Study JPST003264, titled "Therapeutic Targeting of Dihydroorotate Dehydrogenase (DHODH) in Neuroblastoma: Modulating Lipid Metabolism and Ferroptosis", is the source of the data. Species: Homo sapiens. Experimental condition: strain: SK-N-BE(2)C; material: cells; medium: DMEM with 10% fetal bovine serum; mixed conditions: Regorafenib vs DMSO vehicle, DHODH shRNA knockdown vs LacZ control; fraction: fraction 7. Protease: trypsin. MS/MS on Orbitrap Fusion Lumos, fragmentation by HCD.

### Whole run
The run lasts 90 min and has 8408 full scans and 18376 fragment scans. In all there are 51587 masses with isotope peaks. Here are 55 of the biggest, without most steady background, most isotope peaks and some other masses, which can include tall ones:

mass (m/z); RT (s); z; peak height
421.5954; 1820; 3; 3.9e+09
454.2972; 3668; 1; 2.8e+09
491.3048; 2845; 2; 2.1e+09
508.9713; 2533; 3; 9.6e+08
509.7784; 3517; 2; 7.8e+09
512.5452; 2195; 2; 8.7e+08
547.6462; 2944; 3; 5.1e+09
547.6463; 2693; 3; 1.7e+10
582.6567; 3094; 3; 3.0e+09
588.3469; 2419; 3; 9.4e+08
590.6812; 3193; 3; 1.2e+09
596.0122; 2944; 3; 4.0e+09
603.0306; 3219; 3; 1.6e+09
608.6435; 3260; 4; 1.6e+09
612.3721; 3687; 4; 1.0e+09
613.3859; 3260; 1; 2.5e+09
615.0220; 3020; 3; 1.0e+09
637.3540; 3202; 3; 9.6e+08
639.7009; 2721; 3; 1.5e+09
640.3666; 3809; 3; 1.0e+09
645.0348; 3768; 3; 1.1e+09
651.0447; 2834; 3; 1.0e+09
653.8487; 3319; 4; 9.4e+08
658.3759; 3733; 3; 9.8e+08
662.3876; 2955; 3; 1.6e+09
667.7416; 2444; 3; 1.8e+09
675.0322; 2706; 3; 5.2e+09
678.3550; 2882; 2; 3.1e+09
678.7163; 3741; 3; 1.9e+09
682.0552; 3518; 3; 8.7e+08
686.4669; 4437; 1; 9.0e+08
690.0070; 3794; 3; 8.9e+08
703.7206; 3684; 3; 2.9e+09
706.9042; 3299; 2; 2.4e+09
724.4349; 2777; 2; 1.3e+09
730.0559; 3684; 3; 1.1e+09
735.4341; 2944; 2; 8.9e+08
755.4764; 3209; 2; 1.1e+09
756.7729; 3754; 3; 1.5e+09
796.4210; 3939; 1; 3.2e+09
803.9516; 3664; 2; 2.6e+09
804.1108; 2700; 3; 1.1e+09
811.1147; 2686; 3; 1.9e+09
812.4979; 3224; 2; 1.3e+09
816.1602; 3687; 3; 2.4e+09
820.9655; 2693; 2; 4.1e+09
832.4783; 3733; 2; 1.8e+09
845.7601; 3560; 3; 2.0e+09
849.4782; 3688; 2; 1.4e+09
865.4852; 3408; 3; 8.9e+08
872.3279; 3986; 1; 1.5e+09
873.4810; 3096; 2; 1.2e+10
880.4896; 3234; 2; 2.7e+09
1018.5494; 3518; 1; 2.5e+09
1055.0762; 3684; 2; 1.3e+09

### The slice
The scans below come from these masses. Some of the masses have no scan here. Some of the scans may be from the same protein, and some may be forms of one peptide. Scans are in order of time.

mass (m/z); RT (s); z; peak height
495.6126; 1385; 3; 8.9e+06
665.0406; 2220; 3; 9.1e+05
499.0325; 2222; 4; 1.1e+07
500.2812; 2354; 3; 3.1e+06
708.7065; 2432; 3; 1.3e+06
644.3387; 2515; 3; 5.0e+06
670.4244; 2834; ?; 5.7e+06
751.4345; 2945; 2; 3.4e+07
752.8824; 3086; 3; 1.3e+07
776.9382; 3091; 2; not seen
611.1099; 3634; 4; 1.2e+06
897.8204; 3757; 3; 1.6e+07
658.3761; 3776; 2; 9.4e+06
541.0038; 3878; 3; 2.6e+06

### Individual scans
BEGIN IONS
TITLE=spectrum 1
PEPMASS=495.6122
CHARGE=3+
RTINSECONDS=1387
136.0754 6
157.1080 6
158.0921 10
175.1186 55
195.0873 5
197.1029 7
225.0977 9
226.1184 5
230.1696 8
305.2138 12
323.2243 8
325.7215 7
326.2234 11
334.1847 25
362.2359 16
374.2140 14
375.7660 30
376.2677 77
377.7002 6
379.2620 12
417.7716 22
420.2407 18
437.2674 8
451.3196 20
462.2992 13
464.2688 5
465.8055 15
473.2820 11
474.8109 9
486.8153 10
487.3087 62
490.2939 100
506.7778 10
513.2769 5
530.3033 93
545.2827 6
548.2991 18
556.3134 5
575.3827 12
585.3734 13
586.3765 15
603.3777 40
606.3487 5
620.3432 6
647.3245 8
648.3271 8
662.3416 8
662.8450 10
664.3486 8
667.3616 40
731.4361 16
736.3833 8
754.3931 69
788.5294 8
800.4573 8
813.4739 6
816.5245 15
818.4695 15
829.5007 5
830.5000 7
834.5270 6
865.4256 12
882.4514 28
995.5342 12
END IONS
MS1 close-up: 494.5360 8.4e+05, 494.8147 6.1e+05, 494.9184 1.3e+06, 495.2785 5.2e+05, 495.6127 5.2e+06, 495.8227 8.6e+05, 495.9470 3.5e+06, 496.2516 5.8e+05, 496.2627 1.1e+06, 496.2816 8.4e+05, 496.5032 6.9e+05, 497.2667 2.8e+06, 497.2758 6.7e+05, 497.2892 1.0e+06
Assignment: [+304.2071]-GQLQSHGVQAR (99%)
Source protein: RNA-binding protein 10 (RBM10, P98175)
Peak labels: 175.1186 y1, 374.2140 y3, 473.2820 y4, 530.3033 y5, 667.3616 y6, 334.1847 y6++, 754.3931 y7, 377.7002 y7++, 882.4514 y8, 995.5342 y9, 362.2359 b1, 490.2939 b2, 603.3777 b3, 731.4361 b4, 818.4695 b5, 506.7778 b7++, 556.3134 b8++, 620.3432 b9++, 157.1080 y1-H2O, 158.0921 y1-NH3, 513.2769 y5-NH3, 736.3833 y7-H2O, 865.4256 y8-NH3, 800.4573 b5-H2O, 462.2992 a2, 575.3827 a3, 195.0873 internal HG, 197.1029 internal SH-CO, 225.0977 internal SH, 305.2138 cleaved tag

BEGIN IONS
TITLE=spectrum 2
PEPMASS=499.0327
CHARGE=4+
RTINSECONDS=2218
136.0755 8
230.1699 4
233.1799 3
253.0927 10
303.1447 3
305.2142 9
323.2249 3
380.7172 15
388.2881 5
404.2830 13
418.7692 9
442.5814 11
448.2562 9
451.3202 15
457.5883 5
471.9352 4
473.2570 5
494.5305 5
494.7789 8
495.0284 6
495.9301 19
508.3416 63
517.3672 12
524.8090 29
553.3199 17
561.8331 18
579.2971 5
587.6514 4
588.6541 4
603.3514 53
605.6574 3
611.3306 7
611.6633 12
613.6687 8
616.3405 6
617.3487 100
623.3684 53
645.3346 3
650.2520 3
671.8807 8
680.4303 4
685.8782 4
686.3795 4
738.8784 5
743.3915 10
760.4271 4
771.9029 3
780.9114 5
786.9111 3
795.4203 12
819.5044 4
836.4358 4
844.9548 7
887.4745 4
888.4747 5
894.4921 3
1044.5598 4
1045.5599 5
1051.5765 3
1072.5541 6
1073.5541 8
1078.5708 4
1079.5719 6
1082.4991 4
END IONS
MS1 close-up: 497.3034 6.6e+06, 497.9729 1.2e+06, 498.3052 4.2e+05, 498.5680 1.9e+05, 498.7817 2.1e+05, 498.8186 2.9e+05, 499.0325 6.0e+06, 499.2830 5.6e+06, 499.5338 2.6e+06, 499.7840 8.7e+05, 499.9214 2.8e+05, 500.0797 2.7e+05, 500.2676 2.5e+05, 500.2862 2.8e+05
Assignment: [+304.2071]-VLYRPDGQHDGK[+304.2071] (99%)
Source protein: Contactin-1 (CNTN1, Q12860)
Peak labels: 451.3202 y1, 508.3416 y2, 623.3684 y3, 760.4271 y4, 380.7172 y4++, 473.2570 y6++, 579.2971 y8++, 738.8784 y10++, 795.4203 y11++, 404.2830 b1, 517.3672 b2, 680.4303 b3, 418.7692 b4++, 524.8090 b6++, 553.3199 b7++, 617.3487 b8++, 685.8782 b9++, 457.5883 b9+++, 743.3915 b10++, 495.9301 b10+++, 771.9029 b11++, 786.9111 y11-NH3++, 819.5044 b4-NH3, 494.5305 p-H2O++++, 494.7789 p-NH3++++, 253.0927 internal HD, 650.2520 internal PDGQHD, 136.0755 immonium Y, 305.2142 cleaved tag, 495.0284 p-NH3++++ iso1, 686.3795 b9++ iso1

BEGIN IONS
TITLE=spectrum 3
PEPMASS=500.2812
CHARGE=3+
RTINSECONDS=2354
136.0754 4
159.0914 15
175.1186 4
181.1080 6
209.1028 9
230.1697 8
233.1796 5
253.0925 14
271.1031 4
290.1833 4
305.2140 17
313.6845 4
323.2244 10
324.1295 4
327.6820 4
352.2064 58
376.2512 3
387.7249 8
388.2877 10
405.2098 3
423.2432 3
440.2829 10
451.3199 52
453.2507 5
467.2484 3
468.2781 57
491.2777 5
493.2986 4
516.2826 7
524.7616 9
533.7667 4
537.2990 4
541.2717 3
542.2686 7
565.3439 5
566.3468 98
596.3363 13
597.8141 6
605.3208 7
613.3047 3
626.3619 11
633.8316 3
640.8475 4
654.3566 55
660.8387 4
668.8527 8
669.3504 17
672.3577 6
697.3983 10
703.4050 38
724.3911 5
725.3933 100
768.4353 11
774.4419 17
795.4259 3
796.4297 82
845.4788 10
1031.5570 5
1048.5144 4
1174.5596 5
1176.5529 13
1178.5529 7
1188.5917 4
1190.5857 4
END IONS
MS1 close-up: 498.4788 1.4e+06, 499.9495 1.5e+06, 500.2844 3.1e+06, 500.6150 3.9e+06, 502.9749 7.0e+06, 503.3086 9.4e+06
Assignment: [+304.2071]-YWAAHDK[+304.2071] (99%)
Source protein: Contactin-1 (CNTN1, Q12860)
Peak labels: 451.3199 y1, 566.3468 y2, 703.4050 y3, 352.2064 y3++, 774.4419 y4, 387.7249 y4++, 845.4788 y5, 423.2432 y5++, 1031.5570 y6, 516.2826 y6++, 468.2781 b1, 654.3566 b2, 725.3933 b3, 796.4297 b4, 467.2484 b5++, 1048.5144 b6, 524.7616 b6++, 440.2829 a1, 626.3619 a2, 697.3983 a3, 768.4353 a4, 181.1080 internal AH-CO, 209.1028 internal AH, 253.0925 internal HD, 324.1295 internal AHD, 136.0754 immonium Y, 159.0914 immonium W, 305.2140 cleaved tag

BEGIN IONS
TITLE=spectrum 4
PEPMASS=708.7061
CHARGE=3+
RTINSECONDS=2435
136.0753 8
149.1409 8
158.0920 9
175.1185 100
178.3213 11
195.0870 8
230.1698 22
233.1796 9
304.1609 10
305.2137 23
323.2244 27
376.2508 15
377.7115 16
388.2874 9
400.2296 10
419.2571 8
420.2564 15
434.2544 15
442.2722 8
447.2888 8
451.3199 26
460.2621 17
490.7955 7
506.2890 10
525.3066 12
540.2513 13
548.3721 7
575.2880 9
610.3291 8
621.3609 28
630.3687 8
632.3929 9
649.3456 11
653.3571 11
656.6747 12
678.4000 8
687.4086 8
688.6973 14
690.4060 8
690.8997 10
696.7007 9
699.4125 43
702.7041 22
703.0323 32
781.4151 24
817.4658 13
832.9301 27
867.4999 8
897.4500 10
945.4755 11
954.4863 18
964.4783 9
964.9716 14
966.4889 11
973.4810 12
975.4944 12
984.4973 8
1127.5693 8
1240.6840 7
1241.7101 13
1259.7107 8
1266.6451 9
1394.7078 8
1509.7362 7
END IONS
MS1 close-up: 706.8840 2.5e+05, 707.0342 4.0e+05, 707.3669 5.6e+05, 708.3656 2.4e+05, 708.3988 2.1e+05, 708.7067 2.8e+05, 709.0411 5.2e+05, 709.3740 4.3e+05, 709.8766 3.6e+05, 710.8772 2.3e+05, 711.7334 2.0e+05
Assignment: [+304.2071]-NSFQPISSLRDDERR (99%)
Source protein: RNA-binding protein 10 (RBM10, P98175)
Peak labels: 175.1185 y1, 460.2621 y3, 575.2880 y4, 419.2571 b1, 506.2890 b2, 653.3571 b3, 781.4151 b4, 832.9301 b12++, 897.4500 b13++, 975.4944 b14++, 158.0920 y1-NH3, 966.4889 b14-H2O++, 702.7041 p-H2O+++, 703.0323 p-NH3+++, 305.2137 cleaved tag

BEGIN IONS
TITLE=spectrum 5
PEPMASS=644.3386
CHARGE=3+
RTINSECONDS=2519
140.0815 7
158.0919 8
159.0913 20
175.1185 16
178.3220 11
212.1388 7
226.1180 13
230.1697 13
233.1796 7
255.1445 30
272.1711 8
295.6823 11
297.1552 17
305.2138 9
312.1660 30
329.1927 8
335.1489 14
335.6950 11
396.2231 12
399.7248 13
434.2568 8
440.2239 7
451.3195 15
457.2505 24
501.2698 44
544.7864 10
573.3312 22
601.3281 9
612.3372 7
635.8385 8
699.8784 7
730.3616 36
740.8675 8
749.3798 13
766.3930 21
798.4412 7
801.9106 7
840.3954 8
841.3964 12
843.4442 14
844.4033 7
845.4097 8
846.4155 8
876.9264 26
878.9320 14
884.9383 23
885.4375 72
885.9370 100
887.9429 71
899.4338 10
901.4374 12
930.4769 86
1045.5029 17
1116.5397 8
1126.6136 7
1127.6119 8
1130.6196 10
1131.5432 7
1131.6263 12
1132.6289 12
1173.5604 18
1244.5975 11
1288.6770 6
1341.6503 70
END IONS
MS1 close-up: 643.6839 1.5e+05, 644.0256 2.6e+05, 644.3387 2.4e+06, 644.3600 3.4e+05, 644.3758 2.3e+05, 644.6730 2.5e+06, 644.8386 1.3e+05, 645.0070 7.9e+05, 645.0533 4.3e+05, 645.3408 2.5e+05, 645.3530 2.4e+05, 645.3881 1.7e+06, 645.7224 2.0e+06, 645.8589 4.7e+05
Assignment: [+304.2071]-ERPAGADSLSWGAGPR (99%)
Source protein: ATP-binding cassette sub-family B member 6 (ABCB6, Q9NP58)
Peak labels: 175.1185 y1, 272.1711 y2, 329.1927 y3, 457.2505 y5, 730.3616 y7, 843.4442 y8, 930.4769 y9, 1045.5029 y10, 1116.5397 y11, 1173.5604 y12, 1244.5975 y13, 1341.6503 y14, 749.3798 y15++, 434.2568 b1, 295.6823 b2++, 501.2698 b7++, 544.7864 b8++, 601.3281 b9++, 1288.6770 b10, 766.3930 b12++, 801.9106 b13++, 158.0919 y1-NH3, 255.1445 y2-NH3, 312.1660 y3-NH3, 440.2239 y5-NH3, 740.8675 y15-NH3++, 573.3312 b2-NH3, 335.6950 b3-NH3++, 798.4412 b5-NH3, 399.7248 b5-NH3++, 635.8385 b10-H2O++, 226.1180 internal PAG, 297.1552 internal PAGA, 159.0913 immonium W, 305.2138 cleaved tag

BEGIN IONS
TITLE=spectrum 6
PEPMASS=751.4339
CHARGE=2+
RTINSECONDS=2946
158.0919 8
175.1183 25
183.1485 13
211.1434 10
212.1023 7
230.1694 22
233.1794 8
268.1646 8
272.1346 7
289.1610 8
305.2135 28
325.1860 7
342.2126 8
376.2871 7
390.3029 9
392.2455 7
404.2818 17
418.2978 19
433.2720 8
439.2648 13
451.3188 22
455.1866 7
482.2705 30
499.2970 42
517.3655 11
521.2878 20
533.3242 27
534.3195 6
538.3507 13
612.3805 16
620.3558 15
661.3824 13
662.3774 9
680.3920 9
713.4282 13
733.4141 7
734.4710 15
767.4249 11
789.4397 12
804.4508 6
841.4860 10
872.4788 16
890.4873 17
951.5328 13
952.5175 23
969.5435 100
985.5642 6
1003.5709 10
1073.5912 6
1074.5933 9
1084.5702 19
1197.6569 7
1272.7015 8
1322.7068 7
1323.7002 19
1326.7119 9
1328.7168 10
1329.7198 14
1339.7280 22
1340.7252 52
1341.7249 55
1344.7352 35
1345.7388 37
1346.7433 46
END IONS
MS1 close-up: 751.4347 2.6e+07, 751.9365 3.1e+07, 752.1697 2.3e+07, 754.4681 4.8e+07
Assignment: [+304.2071]-LDQQTLPLGGR (99%)
Source protein: RNA-binding protein 10 (RBM10, P98175)
Peak labels: 175.1183 y1, 289.1610 y3, 499.2970 y5, 612.3805 y6, 713.4282 y7, 841.4860 y8, 969.5435 y9, 1084.5702 y10, 418.2978 b1, 533.3242 b2, 661.3824 b3, 789.4397 b4, 890.4873 b5, 1003.5709 b6, 158.0919 y1-NH3, 272.1346 y3-NH3, 482.2705 y5-NH3, 951.5328 y9-H2O, 952.5175 y9-NH3, 872.4788 b5-H2O, 985.5642 b6-H2O, 390.3029 a1, 183.1485 internal LP-CO, 211.1434 internal LP, 268.1646 internal PLG, 325.1860 internal PLGG, 305.2135 cleaved tag

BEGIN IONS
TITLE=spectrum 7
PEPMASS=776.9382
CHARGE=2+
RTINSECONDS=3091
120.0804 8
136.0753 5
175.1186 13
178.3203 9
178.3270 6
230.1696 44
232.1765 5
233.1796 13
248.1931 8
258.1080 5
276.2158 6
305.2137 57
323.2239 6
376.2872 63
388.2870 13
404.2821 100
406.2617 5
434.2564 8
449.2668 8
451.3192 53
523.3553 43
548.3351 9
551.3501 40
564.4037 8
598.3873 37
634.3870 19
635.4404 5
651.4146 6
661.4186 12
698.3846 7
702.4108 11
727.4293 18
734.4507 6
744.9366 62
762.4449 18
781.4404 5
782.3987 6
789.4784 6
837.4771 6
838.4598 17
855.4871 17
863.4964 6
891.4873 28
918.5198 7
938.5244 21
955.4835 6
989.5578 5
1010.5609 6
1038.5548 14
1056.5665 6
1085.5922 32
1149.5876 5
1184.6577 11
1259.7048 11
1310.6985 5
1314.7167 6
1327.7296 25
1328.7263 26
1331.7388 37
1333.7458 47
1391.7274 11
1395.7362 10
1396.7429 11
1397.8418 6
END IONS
Assignment: [+304.2071]-VFM[+15.9949]QEFK[+304.2071] (99%)
Source protein: Actin-related protein 2/3 complex subunit 2 (ARPC2, O15144)
Peak labels: 451.3192 y1, 598.3873 y2, 727.4293 y3, 855.4871 y4, 1149.5876 y6, 404.2821 b1, 551.3501 b2, 698.3846 b3, 955.4835 b5, 837.4771 y4-H2O, 838.4598 y4-NH3, 938.5244 y5-CH4SO, 1085.5922 y6-CH4SO, 634.3870 b3-CH4SO, 762.4449 b4-CH4SO, 891.4873 b5-CH4SO, 1038.5548 b6-CH4SO, 376.2872 a1, 523.3553 a2, 744.9366 p-CH4SO++, 120.0804 immonium F, 305.2137 cleaved tag

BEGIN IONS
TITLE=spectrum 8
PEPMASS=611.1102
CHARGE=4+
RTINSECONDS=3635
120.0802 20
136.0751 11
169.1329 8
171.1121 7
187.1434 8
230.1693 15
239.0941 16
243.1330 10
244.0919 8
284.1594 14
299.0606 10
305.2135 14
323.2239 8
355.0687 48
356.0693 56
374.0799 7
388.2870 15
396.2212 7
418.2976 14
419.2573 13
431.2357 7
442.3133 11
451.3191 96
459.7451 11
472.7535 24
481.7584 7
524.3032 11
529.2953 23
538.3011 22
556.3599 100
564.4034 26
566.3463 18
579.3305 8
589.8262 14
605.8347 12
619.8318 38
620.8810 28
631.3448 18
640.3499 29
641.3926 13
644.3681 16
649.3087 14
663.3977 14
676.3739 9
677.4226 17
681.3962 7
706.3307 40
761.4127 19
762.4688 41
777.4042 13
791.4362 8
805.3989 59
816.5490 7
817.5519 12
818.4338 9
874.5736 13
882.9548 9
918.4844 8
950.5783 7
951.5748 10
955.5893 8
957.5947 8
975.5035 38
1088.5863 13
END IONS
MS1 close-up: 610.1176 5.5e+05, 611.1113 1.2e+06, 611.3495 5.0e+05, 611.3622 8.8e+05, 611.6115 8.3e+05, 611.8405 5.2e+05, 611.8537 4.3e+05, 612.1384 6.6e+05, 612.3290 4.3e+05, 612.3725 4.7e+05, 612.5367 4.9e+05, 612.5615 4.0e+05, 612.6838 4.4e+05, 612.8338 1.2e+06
Assignment: [+304.2071]-DNN[+0.9840]GVIGLLEPMK[+304.2071]K[+304.2071] (85%); or [+304.2071]-DN[+0.9840]NGVIGLLEPMK[+304.2071]K[+304.2071] (10%)
Source protein: Regulator of chromosome condensation (RCC1, P18754)
Peak labels under the best match: 451.3191 y1, 442.3133 y2++, 556.3599 y4++, 620.8810 y5++, 677.4226 y6++, 762.4688 y8++, 649.3087 b3, 706.3307 b4, 805.3989 b5, 918.4844 b6, 975.5035 b7, 1088.5863 b8, 777.4042 a5, 305.2135 cleaved tag

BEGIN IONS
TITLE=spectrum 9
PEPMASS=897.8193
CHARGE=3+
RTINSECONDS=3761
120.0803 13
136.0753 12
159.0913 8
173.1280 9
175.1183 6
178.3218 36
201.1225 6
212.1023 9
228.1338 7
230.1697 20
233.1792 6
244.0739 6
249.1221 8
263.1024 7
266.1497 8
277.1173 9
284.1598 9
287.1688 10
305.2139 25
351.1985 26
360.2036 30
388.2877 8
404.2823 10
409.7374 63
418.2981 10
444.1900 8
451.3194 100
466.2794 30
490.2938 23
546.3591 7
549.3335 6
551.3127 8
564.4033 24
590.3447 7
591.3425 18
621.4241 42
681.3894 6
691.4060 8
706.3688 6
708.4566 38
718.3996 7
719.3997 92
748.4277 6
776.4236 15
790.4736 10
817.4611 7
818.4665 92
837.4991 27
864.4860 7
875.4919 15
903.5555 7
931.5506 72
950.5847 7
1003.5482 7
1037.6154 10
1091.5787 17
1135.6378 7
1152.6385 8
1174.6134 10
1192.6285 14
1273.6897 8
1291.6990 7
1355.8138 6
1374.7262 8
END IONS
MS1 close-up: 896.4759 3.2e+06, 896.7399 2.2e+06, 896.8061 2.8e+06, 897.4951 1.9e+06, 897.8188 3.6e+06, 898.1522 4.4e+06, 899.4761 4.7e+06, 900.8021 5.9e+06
Assignment: [+304.2071]-GQTQVLC[+57.0215]TVTFDSLESGIK[+304.2071] (99%)
Source protein: Polyribonucleotide nucleotidyltransferase 1, mitochondrial (PNPT1, Q8TCS8)
Peak labels: 451.3194 y1, 564.4033 y2, 621.4241 y3, 708.4566 y4, 837.4991 y5, 950.5847 y6, 1037.6154 y7, 1152.6385 y8, 490.2938 b2, 591.3425 b3, 719.3997 b4, 818.4665 b5, 931.5506 b6, 1091.5787 b7, 1192.6285 b8, 1291.6990 b9, 1174.6134 b8-H2O, 1273.6897 b9-H2O, 1374.7262 b10-H2O, 691.4060 a4, 790.4736 a5, 903.5555 a6, 173.1280 internal TV-CO, 201.1225 internal TV, 228.1338 internal QV, 249.1221 internal TF, 263.1024 internal FD, 120.0803 immonium F, 305.2139 cleaved tag

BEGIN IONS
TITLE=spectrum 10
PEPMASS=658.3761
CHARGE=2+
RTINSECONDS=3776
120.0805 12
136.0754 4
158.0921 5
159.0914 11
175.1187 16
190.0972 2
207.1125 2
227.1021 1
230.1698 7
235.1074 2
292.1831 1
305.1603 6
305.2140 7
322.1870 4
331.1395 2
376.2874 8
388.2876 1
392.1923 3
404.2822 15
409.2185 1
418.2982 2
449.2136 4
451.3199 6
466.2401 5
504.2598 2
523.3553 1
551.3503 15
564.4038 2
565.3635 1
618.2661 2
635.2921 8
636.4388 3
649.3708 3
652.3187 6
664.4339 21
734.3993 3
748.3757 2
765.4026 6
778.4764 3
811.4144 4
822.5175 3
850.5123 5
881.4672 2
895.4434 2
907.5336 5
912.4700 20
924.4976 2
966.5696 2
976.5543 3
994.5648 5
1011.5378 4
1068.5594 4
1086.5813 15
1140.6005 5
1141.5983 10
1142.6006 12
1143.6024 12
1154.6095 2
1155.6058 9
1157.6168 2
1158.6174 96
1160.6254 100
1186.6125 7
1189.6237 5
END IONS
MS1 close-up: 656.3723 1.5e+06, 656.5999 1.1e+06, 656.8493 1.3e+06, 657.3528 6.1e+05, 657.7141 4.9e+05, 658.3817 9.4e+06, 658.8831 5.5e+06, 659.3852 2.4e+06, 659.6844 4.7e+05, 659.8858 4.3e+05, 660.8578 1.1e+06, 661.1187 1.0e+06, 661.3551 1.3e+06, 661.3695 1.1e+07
Assignment: [+304.2071]-VFLWGSFR (99%)
Source protein: Regulator of chromosome condensation (RCC1, P18754)
Peak labels: 175.1187 y1, 322.1870 y2, 409.2185 y3, 466.2401 y4, 652.3187 y5, 765.4026 y6, 912.4700 y7, 404.2822 b1, 551.3503 b2, 664.4339 b3, 850.5123 b4, 907.5336 b5, 994.5648 b6, 158.0921 y1-NH3, 305.1603 y2-NH3, 392.1923 y3-NH3, 449.2136 y4-NH3, 635.2921 y5-NH3, 748.3757 y6-NH3, 895.4434 y7-NH3, 976.5543 b6-H2O, 376.2874 a1, 523.3553 a2, 636.4388 a3, 822.5175 a4, 966.5696 a6, 649.3708 p-H2O++, 331.1395 internal WGS, 504.2598 internal FLWG, 120.0805 immonium F, 159.0914 immonium W, 305.2140 cleaved tag

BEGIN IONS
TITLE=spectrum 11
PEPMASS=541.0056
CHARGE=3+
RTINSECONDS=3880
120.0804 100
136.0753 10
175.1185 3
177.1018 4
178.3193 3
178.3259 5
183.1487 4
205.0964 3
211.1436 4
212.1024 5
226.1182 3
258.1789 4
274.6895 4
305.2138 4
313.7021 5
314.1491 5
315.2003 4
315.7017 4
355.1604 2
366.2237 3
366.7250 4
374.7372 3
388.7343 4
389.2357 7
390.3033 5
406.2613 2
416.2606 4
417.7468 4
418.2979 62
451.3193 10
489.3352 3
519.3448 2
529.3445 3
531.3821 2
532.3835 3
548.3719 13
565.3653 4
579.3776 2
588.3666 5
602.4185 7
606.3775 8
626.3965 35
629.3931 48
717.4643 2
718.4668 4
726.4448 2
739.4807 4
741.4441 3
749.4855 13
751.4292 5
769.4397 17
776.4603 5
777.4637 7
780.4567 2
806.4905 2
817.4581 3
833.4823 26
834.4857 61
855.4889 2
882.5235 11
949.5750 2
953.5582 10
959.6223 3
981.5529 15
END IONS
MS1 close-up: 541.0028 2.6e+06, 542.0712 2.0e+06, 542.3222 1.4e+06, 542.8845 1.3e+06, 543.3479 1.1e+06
Assignment: [+304.2071]-TLSYLLPLLQR (99%)
Source protein: Probable ATP-dependent RNA helicase DDX28 (DDX28, Q9NUL7)
Peak labels: 175.1185 y1, 416.2606 y3, 529.3445 y4, 626.3965 y5, 313.7021 y5++, 739.4807 y6, 406.2613 b1, 519.3448 b2, 606.3775 b3, 769.4397 b4, 882.5235 b5, 588.3666 b3-H2O, 751.4292 b4-H2O, 741.4441 a4, 136.0753 immonium Y, 305.2138 cleaved tag

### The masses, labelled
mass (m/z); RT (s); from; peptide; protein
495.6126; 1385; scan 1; [+304.2071]-GQLQSHGVQAR; RBM10
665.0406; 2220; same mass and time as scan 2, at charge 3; [+304.2071]-VLYRPDGQHDGK[+304.2071]; CNTN1
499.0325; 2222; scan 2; [+304.2071]-VLYRPDGQHDGK[+304.2071]; CNTN1
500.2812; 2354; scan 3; [+304.2071]-YWAAHDK[+304.2071]; CNTN1
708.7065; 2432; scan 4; [+304.2071]-NSFQPISSLRDDERR; RBM10
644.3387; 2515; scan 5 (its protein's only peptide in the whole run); [+304.2071]-ERPAGADSLSWGAGPR; ABCB6 (rests on one peptide)
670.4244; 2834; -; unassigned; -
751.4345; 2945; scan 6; [+304.2071]-LDQQTLPLGGR; RBM10
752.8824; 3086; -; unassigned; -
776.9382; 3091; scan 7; [+304.2071]-VFM[+15.9949]QEFK[+304.2071]; ARPC2
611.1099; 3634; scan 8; [+304.2071]-DNN[+0.9840]GVIGLLEPMK[+304.2071]K[+304.2071] (site uncertain); RCC1
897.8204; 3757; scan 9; [+304.2071]-GQTQVLC[+57.0215]TVTFDSLESGIK[+304.2071]; PNPT1
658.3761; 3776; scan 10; [+304.2071]-VFLWGSFR; RCC1
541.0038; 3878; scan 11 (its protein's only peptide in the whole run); [+304.2071]-TLSYLLPLLQR; DDX28 (rests on one peptide)

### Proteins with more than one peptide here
- Scans 1, 4 and 6: 3 peptides of RNA-binding protein 10 (RBM10, P98175). These scans cover residues 147-157, 253-263 and 671-685 of its 930 residues.
- Scans 2 and 3: 2 peptides of Contactin-1 (CNTN1, Q12860). These scans cover residues 844-850 and 942-953 of its 1018 residues.
- Scans 8 and 10: 2 peptides of Regulator of chromosome condensation (RCC1, P18754). These scans cover residues 140-161 of its 421 residues.